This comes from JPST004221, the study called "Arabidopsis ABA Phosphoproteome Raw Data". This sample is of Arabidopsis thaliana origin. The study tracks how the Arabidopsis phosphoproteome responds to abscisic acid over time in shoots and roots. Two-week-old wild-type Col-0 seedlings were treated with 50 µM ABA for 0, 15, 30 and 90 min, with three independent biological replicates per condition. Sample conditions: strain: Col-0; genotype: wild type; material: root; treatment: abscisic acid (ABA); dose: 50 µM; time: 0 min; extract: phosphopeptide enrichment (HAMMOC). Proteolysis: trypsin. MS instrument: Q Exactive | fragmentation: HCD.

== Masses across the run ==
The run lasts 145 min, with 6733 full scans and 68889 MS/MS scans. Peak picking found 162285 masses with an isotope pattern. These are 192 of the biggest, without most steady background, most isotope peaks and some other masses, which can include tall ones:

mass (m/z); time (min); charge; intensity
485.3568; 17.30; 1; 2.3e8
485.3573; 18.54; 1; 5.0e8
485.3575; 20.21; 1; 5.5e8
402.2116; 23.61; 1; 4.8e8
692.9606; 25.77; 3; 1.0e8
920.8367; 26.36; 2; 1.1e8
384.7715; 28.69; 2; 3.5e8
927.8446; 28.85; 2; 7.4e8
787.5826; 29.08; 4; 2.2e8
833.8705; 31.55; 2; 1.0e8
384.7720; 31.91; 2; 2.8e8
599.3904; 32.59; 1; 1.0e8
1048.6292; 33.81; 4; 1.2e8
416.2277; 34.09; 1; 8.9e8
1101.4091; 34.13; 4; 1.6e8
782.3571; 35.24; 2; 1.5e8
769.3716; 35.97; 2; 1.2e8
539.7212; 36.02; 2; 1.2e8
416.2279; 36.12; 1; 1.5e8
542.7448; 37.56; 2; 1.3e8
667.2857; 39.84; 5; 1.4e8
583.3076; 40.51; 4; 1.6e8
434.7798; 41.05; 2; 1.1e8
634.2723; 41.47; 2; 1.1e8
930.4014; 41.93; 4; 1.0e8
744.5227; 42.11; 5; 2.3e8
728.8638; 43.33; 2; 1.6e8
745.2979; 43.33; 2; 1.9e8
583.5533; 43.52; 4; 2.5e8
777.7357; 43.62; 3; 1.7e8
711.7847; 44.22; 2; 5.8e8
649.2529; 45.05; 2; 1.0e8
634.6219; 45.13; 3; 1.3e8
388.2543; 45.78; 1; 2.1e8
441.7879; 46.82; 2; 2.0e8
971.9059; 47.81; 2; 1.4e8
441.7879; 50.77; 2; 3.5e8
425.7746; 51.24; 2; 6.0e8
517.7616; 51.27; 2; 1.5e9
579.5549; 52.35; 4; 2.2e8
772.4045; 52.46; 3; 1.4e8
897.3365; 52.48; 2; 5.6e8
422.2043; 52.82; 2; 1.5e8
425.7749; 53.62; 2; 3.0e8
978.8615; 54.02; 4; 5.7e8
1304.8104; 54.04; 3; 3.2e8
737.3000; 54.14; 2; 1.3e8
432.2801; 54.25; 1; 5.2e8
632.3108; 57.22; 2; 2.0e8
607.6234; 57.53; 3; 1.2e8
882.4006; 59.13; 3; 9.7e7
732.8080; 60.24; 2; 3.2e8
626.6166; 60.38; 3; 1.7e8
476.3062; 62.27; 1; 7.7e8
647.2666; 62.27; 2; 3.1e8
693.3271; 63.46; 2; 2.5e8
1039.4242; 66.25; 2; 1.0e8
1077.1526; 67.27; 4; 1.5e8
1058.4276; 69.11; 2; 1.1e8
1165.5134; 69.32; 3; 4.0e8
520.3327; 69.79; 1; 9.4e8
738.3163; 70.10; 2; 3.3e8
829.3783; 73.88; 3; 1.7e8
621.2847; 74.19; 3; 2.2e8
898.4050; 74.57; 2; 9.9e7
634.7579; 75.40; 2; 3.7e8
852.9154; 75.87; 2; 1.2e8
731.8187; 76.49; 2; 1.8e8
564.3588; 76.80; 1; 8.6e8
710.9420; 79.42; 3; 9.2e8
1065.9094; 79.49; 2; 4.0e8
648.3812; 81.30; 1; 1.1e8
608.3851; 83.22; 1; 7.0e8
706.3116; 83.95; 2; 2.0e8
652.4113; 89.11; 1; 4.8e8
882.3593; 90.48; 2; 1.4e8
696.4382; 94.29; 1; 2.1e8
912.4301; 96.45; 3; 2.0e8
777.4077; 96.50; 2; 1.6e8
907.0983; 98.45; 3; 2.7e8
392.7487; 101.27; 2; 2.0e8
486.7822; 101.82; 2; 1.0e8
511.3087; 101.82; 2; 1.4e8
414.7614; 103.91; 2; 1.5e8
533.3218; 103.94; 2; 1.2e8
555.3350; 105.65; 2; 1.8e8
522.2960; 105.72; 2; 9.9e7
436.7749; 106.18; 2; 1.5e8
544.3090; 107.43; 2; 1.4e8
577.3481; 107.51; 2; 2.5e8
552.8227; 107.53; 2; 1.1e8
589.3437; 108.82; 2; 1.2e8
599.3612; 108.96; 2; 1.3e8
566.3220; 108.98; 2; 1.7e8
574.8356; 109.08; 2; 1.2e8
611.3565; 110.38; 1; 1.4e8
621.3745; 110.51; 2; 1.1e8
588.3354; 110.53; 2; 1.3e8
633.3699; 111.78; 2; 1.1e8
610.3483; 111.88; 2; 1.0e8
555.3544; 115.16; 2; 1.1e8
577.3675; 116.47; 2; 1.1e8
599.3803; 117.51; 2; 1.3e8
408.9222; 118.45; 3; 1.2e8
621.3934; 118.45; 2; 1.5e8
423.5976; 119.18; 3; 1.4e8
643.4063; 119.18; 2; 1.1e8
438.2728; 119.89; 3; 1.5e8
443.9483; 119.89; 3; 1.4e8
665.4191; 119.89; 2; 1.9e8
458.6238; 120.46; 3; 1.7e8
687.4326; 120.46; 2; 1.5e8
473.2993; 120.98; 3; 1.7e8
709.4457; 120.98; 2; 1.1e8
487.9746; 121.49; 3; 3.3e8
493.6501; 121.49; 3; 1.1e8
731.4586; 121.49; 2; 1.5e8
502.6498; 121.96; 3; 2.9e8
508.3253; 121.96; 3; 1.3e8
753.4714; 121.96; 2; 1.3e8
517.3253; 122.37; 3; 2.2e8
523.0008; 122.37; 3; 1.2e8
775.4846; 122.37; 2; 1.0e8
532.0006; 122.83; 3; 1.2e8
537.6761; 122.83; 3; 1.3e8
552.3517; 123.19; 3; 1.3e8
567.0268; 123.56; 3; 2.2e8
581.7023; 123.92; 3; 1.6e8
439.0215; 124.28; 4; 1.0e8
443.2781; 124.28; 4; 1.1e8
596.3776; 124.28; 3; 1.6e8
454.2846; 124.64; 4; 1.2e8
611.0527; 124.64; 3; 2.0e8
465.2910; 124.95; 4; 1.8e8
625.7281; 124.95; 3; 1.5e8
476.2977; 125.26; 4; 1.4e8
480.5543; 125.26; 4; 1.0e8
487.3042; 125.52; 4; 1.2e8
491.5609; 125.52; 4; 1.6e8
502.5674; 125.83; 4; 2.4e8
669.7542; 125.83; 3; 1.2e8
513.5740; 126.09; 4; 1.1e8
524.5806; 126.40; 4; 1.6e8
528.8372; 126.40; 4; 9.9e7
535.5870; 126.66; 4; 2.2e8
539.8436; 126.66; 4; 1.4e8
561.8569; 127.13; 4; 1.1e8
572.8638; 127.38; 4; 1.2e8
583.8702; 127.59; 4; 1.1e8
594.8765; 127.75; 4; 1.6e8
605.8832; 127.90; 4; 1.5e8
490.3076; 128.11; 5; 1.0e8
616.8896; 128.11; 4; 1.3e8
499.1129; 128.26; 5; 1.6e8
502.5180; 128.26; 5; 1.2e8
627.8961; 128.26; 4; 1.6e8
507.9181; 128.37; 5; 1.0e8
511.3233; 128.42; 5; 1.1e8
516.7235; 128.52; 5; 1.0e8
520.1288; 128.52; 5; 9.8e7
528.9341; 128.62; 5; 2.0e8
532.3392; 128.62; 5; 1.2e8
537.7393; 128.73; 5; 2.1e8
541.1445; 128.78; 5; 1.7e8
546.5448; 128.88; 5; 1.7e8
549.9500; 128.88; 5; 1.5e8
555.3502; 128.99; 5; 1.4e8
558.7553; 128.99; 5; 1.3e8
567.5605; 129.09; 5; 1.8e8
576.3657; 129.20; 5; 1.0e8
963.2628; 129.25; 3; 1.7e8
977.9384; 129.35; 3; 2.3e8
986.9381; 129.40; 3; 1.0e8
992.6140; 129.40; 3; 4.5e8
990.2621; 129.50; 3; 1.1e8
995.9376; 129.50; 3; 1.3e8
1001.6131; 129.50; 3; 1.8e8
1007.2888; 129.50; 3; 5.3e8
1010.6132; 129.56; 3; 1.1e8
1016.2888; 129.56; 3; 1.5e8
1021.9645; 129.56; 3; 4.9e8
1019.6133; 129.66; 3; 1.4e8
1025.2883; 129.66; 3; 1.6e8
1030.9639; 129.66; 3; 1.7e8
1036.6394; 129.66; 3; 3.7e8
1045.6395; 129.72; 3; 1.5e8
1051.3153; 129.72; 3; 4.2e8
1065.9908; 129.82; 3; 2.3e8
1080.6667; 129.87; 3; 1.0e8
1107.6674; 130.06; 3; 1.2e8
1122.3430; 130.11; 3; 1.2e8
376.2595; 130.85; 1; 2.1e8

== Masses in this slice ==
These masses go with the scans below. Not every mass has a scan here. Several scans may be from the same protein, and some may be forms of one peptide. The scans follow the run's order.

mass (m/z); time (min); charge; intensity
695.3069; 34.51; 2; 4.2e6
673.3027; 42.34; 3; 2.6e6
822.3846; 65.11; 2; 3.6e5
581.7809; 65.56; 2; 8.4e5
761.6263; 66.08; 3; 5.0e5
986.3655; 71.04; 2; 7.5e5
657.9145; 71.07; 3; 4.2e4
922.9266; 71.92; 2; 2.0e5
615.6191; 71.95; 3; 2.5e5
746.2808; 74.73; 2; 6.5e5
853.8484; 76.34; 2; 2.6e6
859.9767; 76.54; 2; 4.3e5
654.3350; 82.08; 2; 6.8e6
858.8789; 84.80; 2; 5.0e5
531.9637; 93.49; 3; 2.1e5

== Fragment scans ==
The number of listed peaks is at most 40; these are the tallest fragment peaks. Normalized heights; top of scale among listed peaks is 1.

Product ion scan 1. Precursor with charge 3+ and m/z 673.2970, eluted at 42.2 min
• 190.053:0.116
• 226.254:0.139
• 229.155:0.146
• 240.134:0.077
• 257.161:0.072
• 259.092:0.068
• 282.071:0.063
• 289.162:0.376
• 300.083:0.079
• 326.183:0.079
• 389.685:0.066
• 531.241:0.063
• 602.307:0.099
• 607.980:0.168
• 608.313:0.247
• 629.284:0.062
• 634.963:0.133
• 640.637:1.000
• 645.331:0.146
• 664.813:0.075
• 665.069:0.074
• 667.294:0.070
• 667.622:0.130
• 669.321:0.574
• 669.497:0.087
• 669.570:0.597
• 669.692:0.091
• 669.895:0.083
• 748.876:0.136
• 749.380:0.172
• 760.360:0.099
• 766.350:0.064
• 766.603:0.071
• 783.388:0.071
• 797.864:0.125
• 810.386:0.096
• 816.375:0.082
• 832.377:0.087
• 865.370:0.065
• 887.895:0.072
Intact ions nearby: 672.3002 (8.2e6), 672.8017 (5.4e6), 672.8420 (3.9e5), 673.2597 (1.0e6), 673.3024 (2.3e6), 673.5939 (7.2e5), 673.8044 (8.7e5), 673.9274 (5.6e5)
Shortlist:
* KQS[Phospho]PTRVS[Phospho]DVDQIDNR | 90%
From: Formin-like protein 2 (FH2, O22824)
Peaks accounted for: 289.162 y2; 645.331 y5; 760.360 y6; 797.864 y13++; 257.161 b2; 389.685 b6++; 865.370 b14++; 748.876 y13-H3PO4++; 832.377 y14-H3PO4++; 240.134 b2-NH3; 326.183 b3-H3PO4; 531.241 b9-H3PO4++; 816.375 b14-H3PO4++; 640.637 p-H3PO4+++; 667.294 p-H2O+++; 667.622 p-NH3+++; 749.380 y13-H3PO4++ isotope

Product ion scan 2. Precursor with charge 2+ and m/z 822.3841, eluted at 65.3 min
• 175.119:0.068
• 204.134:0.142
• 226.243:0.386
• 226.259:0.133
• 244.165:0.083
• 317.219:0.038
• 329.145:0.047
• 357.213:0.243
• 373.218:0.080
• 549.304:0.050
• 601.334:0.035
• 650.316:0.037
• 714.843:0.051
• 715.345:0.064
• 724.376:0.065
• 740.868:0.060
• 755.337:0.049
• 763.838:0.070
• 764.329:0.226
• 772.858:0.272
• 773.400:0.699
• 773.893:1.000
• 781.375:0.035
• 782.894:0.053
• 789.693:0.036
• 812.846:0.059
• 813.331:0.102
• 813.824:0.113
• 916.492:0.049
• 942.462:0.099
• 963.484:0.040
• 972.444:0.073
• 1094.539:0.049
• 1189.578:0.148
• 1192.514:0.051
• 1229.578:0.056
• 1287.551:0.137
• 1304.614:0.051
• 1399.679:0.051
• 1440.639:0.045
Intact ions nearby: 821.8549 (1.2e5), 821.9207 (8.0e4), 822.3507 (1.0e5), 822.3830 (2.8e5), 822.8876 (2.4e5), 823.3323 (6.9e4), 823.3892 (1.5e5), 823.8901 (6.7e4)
Shortlist:
* KLDPELS[Phospho]GDEYIGK | 99%
From: AT3G11560 protein (At3g11560, Q8H0W4)
Peaks accounted for: 204.134 y2; 317.219 y3; 781.375 y7; 1287.551 y11; 357.213 b3; 1440.639 b12; 963.484 y9-H3PO4; 1189.578 y11-H3PO4; 1229.578 b11-H3PO4; 1399.679 b13-H3PO4; 773.400 p-H3PO4++

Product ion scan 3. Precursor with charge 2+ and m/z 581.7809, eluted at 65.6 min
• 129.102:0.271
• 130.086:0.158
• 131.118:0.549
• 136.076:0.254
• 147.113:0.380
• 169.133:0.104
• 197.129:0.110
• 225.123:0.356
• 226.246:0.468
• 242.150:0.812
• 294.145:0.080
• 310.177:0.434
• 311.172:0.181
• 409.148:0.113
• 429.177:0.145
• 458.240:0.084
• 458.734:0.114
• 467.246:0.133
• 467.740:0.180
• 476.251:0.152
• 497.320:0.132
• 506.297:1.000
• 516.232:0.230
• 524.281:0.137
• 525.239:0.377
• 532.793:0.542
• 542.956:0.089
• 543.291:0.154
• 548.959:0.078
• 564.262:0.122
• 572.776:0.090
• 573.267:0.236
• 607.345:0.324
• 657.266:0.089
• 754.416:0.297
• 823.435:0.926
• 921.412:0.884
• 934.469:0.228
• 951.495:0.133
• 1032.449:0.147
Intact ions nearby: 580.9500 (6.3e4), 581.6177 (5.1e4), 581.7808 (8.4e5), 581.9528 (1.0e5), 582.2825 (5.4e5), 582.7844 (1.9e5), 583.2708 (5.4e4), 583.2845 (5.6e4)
Shortlist:
* LQS[Phospho]FTPVYK | 99%
From: Formin-like protein 2 (FH2, O22824)
Peaks accounted for: 147.113 y1; 310.177 y2; 506.297 y4; 607.345 y5; 754.416 y6; 921.412 y7; 525.239 y8++; 242.150 b2; 409.148 b3; 657.266 b5; 129.102 y1-H2O; 130.086 y1-NH3; 823.435 y7-H3PO4; 951.495 y8-H3PO4; 1032.449 y8-NH3; 476.251 y8-H3PO4++; 516.232 y8-H2O++; 225.123 b2-NH3; 311.172 b3-H3PO4; 458.240 b4-H3PO4; 532.793 p-H3PO4++; 572.776 p-H2O++; 573.267 p-NH3++; 169.133 int. PV-CO; 197.129 int. PV; 136.076 Y immonium

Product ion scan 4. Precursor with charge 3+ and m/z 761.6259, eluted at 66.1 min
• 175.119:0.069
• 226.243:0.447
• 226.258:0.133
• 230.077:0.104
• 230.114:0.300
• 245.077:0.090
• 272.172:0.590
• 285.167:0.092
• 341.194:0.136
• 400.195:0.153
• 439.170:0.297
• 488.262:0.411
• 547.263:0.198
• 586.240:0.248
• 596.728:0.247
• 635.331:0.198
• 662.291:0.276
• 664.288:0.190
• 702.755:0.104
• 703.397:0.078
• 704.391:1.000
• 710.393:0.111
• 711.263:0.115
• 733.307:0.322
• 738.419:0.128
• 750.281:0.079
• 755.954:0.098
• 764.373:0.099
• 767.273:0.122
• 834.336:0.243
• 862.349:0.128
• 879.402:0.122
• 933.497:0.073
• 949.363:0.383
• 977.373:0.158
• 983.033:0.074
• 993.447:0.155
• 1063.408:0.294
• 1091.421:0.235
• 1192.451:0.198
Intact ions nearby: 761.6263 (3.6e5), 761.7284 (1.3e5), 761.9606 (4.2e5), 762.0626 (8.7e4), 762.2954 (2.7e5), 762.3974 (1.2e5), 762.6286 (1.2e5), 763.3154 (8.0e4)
Shortlist:
* RQDFDGDDNENDEFFS[Phospho]PR | 99%
From: Formin-like protein 2 (FH2, O22824)
Peaks accounted for: 175.119 y1; 272.172 y2; 439.170 y3; 586.240 y4; 733.307 y5; 862.349 y6; 977.373 y7; 1091.421 y8; 285.167 b2; 400.195 b3; 547.263 b4; 662.291 b5; 834.336 b7; 949.363 b8; 1063.408 b9; 1192.451 b10; 596.728 b10++; 711.263 b12++; 341.194 y3-H3PO4; 488.262 y4-H3PO4; 635.331 y5-H3PO4; 764.373 y6-H3PO4; 879.402 y7-H3PO4; 993.447 y8-H3PO4; 702.755 b12-NH3++; 767.273 b13-NH3++; 755.954 p-NH3+++; 230.077 int. DN; 245.077 int. DE

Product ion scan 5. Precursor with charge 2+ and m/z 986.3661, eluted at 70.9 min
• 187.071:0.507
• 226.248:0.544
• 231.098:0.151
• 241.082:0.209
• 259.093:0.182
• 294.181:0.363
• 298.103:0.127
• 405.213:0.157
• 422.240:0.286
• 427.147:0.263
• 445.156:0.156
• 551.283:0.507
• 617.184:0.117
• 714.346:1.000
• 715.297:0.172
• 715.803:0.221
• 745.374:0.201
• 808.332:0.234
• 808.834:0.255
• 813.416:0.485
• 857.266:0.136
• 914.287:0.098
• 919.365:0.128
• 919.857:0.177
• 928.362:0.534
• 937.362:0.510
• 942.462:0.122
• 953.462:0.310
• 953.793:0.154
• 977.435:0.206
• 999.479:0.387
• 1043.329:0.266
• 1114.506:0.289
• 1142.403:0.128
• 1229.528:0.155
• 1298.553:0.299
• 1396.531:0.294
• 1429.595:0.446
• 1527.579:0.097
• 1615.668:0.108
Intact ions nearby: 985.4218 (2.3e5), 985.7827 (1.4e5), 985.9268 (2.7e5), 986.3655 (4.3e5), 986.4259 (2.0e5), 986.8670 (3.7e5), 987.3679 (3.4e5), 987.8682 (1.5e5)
Shortlist:
* EEGEMS[Phospho]DDGEVYEQFK | 99%
From: Protein CHROMATIN REMODELING 5 (CHR5, F4IV99)
Peaks accounted for: 294.181 y2; 422.240 y3; 551.283 y4; 714.346 y5; 813.416 y6; 942.462 y7; 999.479 y8; 1114.506 y9; 1229.528 y10; 1396.531 y11; 1527.579 y12; 259.093 b2; 445.156 b4; 405.213 y3-NH3; 1298.553 y11-H3PO4; 1429.595 y12-H3PO4; 715.297 y12-H3PO4++; 1615.668 y14-H3PO4; 808.332 y14-H3PO4++; 241.082 b2-H2O; 298.103 b3-H2O; 427.147 b4-H2O; 231.098 a2; 187.071 int. EG; 715.803 y12-H3PO4++ isotope; 808.834 y14-H3PO4++ isotope

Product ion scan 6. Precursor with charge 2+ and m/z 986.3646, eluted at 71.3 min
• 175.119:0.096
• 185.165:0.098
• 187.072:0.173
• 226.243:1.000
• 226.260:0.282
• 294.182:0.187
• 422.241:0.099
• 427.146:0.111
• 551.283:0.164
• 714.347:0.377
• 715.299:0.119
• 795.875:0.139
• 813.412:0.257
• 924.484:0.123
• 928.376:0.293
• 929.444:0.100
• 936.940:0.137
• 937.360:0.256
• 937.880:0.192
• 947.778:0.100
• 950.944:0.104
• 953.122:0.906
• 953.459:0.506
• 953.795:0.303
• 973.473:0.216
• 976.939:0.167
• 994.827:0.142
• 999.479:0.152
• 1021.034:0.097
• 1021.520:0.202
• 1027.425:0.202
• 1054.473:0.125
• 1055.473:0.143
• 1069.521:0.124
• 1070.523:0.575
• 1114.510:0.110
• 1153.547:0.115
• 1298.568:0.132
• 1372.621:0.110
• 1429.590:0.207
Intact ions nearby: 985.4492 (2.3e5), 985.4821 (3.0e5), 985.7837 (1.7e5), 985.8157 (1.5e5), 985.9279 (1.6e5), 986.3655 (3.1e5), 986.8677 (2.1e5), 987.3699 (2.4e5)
The same precursor as scan 5 and at about the same time. The peaks in common include that scan's y2, y3, y4, y5, y6, y8 and y9.
Shortlist:
* EEGEMS[Phospho]DDGEVYEQFK | 99%
From: Protein CHROMATIN REMODELING 5 (CHR5, F4IV99)
Peaks accounted for: 294.182 y2; 422.241 y3; 551.283 y4; 714.347 y5; 813.412 y6; 999.479 y8; 1114.510 y9; 1298.568 y11-H3PO4; 1429.590 y12-H3PO4; 715.299 y12-H3PO4++; 427.146 b4-H2O

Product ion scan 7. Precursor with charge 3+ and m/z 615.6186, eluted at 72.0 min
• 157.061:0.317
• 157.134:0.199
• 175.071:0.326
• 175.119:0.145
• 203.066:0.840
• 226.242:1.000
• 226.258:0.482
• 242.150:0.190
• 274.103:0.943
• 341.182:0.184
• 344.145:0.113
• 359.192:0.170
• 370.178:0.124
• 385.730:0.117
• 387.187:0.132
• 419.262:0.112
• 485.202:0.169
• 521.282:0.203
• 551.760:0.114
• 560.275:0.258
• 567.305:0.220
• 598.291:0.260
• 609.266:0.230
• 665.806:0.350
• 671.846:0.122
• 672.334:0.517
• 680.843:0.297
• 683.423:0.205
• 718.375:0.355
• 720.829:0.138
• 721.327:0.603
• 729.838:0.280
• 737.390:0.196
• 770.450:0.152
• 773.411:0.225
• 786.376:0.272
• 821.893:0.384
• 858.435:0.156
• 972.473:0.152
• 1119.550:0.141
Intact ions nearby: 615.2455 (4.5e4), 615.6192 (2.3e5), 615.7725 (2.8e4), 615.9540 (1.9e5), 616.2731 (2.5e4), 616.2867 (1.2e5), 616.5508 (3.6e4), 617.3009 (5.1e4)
Shortlist:
* SDALQLFNAS[Phospho]PSDGSKK | 99%
From: Formin-like protein 2 (FH2, O22824)
Peaks accounted for: 419.262 y4; 718.375 y7; 609.266 y11++; 665.806 y12++; 729.838 y13++; 786.376 y14++; 821.893 y15++; 203.066 b2; 274.103 b3; 387.187 b4; 858.435 y9-H3PO4; 972.473 y10-H3PO4; 1119.550 y11-H3PO4; 560.275 y11-H3PO4++; 680.843 y13-H3PO4++; 720.829 y13-H2O++; 721.327 y13-NH3++; 737.390 y14-H3PO4++; 175.071 a2; 359.192 a4; 242.150 int. LQ

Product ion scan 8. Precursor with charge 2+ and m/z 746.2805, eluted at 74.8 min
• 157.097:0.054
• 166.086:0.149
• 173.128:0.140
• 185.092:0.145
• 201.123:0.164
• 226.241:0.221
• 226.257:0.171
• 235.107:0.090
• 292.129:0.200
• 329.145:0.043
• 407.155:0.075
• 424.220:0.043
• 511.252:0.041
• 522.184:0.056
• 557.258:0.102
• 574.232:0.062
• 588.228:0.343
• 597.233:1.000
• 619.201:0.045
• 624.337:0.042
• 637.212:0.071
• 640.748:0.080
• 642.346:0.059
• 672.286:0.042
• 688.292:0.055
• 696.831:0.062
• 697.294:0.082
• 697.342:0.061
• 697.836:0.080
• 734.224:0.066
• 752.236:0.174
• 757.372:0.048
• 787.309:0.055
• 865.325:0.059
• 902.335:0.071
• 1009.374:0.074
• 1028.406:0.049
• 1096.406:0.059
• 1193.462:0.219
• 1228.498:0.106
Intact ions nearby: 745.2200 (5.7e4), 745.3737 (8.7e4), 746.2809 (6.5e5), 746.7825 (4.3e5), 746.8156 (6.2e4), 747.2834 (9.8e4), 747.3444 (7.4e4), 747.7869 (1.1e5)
Shortlist:
* LSPSGSLDDDDGS[Phospho]F | 99%
From: Formin-like protein 2 (FH2, O22824)
Peaks accounted for: 166.086 y1; 201.123 b2; 642.346 b7; 757.372 b8; 235.107 y2-H3PO4; 292.129 y3-H3PO4; 407.155 y4-H3PO4; 522.184 y5-H3PO4; 637.212 y6-H3PO4; 752.236 y7-H3PO4; 865.325 y8-H3PO4; 1009.374 y10-H3PO4; 1096.406 y11-H3PO4; 1193.462 y12-H3PO4; 424.220 b5-H2O; 511.252 b6-H2O; 624.337 b7-H2O; 1228.498 b13-H3PO4; 173.128 a2; 697.294 p-H3PO4++; 157.097 int. SP-CO; 185.092 int. SP; 329.145 int. SPSG; 557.258 int. PSGSLD

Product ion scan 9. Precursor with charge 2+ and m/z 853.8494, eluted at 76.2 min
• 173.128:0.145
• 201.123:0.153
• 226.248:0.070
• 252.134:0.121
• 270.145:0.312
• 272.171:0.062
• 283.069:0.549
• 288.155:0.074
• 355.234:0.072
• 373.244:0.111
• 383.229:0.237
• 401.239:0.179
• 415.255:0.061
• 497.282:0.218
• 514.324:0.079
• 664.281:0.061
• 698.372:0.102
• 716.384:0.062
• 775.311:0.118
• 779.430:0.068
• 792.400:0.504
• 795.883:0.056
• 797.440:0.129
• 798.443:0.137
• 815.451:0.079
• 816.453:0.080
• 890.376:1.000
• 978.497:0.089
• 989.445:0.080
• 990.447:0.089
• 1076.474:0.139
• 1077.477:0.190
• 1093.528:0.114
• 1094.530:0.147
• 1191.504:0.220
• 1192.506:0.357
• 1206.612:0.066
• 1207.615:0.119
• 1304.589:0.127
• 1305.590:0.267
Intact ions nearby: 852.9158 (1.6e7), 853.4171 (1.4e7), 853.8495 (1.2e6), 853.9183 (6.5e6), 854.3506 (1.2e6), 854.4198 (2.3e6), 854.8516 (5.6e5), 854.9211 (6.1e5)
Shortlist:
* ELPEQIDTSTYM[Oxidation]PS[Phospho] | 60%
From: DEAD-box ATP-dependent RNA helicase 56 (RH56, Q9LFN6) (or a close relative), if the peptide is right
Peaks accounted for: 283.069 y2

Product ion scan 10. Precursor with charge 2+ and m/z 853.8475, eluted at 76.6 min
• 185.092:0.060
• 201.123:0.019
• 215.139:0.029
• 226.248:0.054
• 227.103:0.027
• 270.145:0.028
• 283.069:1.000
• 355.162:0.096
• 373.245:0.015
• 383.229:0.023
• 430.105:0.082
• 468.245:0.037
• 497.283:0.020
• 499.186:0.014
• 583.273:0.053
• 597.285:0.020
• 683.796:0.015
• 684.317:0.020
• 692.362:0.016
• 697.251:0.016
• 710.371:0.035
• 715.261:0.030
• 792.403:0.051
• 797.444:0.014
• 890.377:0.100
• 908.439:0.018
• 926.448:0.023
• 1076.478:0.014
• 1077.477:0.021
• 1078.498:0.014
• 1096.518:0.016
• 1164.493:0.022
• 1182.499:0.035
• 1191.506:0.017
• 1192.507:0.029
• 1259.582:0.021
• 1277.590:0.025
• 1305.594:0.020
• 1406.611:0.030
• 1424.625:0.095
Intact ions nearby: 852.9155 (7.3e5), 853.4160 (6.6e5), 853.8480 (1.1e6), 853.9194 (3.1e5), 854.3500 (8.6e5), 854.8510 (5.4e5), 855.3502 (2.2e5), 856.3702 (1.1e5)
Shortlist:
* ELPEQIDTSTYM[Oxidation]PS[Phospho] | 90%
From: DEAD-box ATP-dependent RNA helicase 56 (RH56, Q9LFN6) (or a close relative)
Peaks accounted for: 283.069 y2; 430.105 y3; 597.285 b5; 710.371 b6; 926.448 b8; 1277.590 b11; 1424.625 b12; 185.092 y2-H3PO4; 692.362 b6-H2O; 908.439 b8-H2O; 1096.518 b10-H2O; 1259.582 b11-H2O; 1406.611 b12-H2O; 215.139 a2; 227.103 int. PE; 355.162 int. PEQ; 468.245 int. LPEQ; 499.186 int. STYM[Oxidation]; 583.273 int. PEQID; 684.317 int. PEQIDT

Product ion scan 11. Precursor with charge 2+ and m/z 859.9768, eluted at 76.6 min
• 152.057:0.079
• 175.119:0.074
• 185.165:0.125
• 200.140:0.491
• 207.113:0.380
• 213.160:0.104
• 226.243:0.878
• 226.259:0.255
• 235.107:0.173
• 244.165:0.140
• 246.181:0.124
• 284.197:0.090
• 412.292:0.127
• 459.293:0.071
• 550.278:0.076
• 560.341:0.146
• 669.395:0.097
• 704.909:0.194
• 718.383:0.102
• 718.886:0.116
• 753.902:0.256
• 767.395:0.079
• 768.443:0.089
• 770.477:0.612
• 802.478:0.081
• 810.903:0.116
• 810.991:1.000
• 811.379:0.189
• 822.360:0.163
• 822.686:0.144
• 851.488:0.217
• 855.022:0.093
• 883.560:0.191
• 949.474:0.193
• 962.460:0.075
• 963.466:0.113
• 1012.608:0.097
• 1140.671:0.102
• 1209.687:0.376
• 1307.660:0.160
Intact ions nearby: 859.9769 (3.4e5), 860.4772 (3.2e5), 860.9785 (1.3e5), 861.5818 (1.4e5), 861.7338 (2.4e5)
Shortlist:
* IVAKS[Phospho]QELPITNVVK | 99%
From: WAT1-related protein At1g44800 (At1g44800, Q9LPF1)
Peaks accounted for: 246.181 y2; 459.293 y4; 560.341 y5; 770.477 y7; 883.560 y8; 1012.608 y9; 1140.671 y10; 1307.660 y11; 718.383 y12++; 753.902 y13++; 213.160 b2; 284.197 b3; 412.292 b4; 949.474 b8; 1209.687 y11-H3PO4; 669.395 y12-H3PO4++; 704.909 y13-H3PO4++; 185.165 a2; 810.991 p-H3PO4++; 200.140 int. AK; 718.886 y12++ isotope

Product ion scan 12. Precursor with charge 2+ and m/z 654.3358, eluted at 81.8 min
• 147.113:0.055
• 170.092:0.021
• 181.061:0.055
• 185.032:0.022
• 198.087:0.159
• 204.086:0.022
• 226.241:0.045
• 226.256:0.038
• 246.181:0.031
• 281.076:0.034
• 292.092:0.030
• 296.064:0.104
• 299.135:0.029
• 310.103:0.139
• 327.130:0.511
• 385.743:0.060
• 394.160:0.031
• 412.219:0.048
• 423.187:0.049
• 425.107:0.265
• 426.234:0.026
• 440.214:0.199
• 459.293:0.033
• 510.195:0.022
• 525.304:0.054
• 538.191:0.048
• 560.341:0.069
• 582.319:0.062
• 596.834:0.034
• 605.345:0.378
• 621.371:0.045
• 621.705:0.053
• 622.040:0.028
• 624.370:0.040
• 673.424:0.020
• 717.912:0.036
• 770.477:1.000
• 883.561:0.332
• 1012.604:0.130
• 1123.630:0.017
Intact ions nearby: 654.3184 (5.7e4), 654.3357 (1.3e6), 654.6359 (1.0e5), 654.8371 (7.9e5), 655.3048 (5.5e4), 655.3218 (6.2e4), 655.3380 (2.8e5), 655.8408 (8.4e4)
Compared with scan 11, the neutral mass is about 411.28 Da lighter. Shared peaks include scan 11's y2, y4, y5, y7, y8 and y9. Shifted by that mass: that scan's b8 to 538.191 (b4 here).
Shortlist:
* S[Phospho]QELPITNVVK | 99%
From: WAT1-related protein At1g44800 (At1g44800, Q9LPF1)
Peaks accounted for: 147.113 y1; 246.181 y2; 459.293 y4; 560.341 y5; 673.424 y6; 770.477 y7; 385.743 y7++; 883.561 y8; 1012.604 y9; 296.064 b2; 425.107 b3; 538.191 b4; 1123.630 y10-NH3; 198.087 b2-H3PO4; 327.130 b3-H3PO4; 440.214 b4-H3PO4; 510.195 a4; 605.345 p-H3PO4++; 426.234 int. PITN; 525.304 int. PITNV; 624.370 int. PITNVV

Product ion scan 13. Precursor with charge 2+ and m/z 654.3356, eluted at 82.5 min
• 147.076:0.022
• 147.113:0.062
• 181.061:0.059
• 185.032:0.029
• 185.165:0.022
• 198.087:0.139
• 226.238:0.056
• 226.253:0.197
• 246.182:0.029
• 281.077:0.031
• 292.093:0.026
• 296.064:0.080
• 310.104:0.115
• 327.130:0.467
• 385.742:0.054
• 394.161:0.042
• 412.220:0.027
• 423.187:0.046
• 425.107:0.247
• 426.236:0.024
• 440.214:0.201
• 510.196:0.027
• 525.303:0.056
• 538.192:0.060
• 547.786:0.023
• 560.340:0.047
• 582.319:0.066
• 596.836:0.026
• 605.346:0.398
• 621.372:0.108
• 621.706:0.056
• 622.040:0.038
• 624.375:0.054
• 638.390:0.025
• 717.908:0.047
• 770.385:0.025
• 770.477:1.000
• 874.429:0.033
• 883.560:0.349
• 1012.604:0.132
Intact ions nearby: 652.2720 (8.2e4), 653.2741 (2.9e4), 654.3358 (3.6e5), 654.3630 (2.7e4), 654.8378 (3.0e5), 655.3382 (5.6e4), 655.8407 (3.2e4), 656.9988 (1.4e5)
The same precursor as scan 12. Recurring here: scan 12's b4, y1, y2, y5, y7, y7++, y8 and y9.
Shortlist:
* S[Phospho]QELPITNVVK | 99%
From: WAT1-related protein At1g44800 (At1g44800, Q9LPF1)
Peaks accounted for: 147.113 y1; 246.182 y2; 560.340 y5; 770.477 y7; 385.742 y7++; 883.560 y8; 1012.604 y9; 296.064 b2; 425.107 b3; 538.192 b4; 198.087 b2-H3PO4; 327.130 b3-H3PO4; 440.214 b4-H3PO4; 510.196 a4; 605.346 p-H3PO4++; 426.236 int. PITN; 525.303 int. PITNV; 624.375 int. PITNVV

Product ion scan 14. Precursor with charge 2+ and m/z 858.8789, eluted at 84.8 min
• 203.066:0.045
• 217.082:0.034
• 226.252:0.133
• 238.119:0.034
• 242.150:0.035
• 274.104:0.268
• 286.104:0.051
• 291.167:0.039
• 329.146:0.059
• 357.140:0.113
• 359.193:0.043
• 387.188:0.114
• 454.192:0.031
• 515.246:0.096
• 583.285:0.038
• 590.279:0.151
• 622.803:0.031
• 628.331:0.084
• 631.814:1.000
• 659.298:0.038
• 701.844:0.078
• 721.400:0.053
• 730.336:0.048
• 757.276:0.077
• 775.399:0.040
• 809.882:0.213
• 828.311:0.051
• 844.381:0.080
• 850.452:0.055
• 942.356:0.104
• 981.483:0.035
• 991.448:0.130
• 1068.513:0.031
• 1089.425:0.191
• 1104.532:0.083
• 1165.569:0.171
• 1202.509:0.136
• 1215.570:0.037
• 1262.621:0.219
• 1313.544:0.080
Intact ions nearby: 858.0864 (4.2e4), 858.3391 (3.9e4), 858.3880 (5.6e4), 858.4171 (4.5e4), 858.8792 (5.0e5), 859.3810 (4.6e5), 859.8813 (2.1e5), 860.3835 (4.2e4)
Relative to scan 7, the neutral mass is about 128.09 Da lighter. The peaks in common include that scan's b2, b3 and b4. Moved by the same mass: scan 7's y4 to 291.167 (y3 here), y7 to 590.279 (y6 here).
Shortlist:
* SDALQLFNAS[Phospho]PSDGSK | 98%
From: Formin-like protein 2 (FH2, O22824)
Peaks accounted for: 291.167 y3; 590.279 y6; 757.276 y7; 828.311 y8; 942.356 y9; 1089.425 y10; 1202.509 y11; 203.066 b2; 274.104 b3; 387.188 b4; 515.246 b5; 628.331 b6; 775.399 b7; 659.298 y7-H3PO4; 730.336 y8-H3PO4; 844.381 y9-H3PO4; 991.448 y10-H3PO4; 1104.532 y11-H3PO4; 1313.544 y12-NH3; 359.193 a4; 809.882 p-H3PO4++; 242.150 int. LQ; 357.140 int. PSDG

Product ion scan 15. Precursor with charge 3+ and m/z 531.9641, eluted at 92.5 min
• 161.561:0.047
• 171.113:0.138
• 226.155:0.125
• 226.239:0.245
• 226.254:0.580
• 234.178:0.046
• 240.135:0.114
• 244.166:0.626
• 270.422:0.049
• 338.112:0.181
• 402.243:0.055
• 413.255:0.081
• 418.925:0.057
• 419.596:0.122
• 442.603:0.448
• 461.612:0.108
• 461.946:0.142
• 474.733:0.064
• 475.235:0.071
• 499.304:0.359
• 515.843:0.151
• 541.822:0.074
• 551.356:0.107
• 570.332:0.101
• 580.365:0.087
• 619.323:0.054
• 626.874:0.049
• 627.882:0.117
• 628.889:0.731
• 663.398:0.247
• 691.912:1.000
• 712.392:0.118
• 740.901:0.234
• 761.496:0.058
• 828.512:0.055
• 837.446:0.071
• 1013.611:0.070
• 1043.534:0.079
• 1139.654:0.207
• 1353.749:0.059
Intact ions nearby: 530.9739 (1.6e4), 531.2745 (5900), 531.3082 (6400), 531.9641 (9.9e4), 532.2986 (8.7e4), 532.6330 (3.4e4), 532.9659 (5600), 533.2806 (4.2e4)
Shortlist:
* LGS[Phospho]PELRPLPPLPK | 99%
From: Formin-like protein 2 (FH2, O22824)
Peaks accounted for: 244.166 y2; 551.356 y5; 761.496 y7; 515.843 y9++; 580.365 y10++; 628.889 y11++; 419.596 y11+++; 712.392 y12++; 740.901 y13++; 171.113 b2; 338.112 b3; 1043.534 b9; 619.323 b11++; 226.155 y2-H2O; 663.398 y12-H3PO4++; 691.912 y13-H3PO4++; 240.135 b3-H3PO4; 1139.654 b11-H3PO4; 570.332 b11-H3PO4++; 626.874 b12-H3PO4++; 499.304 p-H3PO4+++

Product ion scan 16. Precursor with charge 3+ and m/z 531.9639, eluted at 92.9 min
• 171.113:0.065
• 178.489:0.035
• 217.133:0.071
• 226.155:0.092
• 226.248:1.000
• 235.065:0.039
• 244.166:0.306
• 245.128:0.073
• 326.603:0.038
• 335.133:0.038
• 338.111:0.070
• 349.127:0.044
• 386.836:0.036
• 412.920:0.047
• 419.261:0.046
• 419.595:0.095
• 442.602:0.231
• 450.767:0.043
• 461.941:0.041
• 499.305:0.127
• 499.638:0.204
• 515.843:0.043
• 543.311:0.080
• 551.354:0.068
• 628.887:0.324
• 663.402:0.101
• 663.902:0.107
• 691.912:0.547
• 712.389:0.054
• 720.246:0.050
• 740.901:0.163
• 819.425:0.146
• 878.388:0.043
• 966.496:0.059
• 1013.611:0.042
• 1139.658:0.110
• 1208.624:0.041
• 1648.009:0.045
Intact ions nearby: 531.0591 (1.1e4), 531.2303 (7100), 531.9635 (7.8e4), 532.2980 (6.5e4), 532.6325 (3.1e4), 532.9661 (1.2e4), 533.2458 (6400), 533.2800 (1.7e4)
The same precursor as scan 15 and at about the same time. Shared peaks include that scan's b3, y2, y5, y9++, y11++, y11+++, y12++ and y13++.
Shortlist:
* LGS[Phospho]PELRPLPPLPK | 99%
From: Formin-like protein 2 (FH2, O22824)
Peaks accounted for: 244.166 y2; 551.354 y5; 515.843 y9++; 628.887 y11++; 419.595 y11+++; 712.389 y12++; 740.901 y13++; 171.113 b2; 338.111 b3; 226.155 y2-H2O; 663.402 y12-H3PO4++; 691.912 y13-H3PO4++; 1139.658 b11-H3PO4; 499.305 p-H3PO4+++; 499.638 p-H3PO4+++ isotope; 663.902 y12-H3PO4++ isotope

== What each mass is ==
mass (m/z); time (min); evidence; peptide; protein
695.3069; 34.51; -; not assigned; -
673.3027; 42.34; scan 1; KQS[Phospho]PTRVS[Phospho]DVDQIDNR; FH2
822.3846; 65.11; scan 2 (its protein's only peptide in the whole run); KLDPELS[Phospho]GDEYIGK; AT3G11560 protein (Q8H0W4) (rests on one peptide)
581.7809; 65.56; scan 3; LQS[Phospho]FTPVYK; FH2
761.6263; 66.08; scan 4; RQDFDGDDNENDEFFS[Phospho]PR; FH2
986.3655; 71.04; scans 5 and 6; EEGEMS[Phospho]DDGEVYEQFK; CHR5
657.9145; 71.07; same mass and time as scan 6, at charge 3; EEGEMS[Phospho]DDGEVYEQFK; CHR5
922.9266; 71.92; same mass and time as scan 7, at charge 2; SDALQLFNAS[Phospho]PSDGSKK; FH2
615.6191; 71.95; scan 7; SDALQLFNAS[Phospho]PSDGSKK; FH2
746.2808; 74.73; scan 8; LSPSGSLDDDDGS[Phospho]F; FH2
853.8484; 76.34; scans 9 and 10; ELPEQIDTSTYM[Oxidation]PS[Phospho]; RH56 (or a close relative)
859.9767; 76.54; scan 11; IVAKS[Phospho]QELPITNVVK; At1g44800
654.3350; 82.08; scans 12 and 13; S[Phospho]QELPITNVVK; At1g44800
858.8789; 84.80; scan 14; SDALQLFNAS[Phospho]PSDGSK; FH2
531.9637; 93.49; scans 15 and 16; LGS[Phospho]PELRPLPPLPK; FH2

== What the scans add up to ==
- Scans 1, 3, 4, 7, 8, 14, 15 and 16: 7 peptides of Formin-like protein 2 (FH2, O22824). These scans cover residues 197-213, 283-305, 314-331, 337-352 and 881-894 of its 894 residues.
- Scans 11, 12 and 13: 2 peptides of WAT1-related protein At1g44800 (At1g44800, Q9LPF1). These scans cover residues 337-351 of its 370 residues.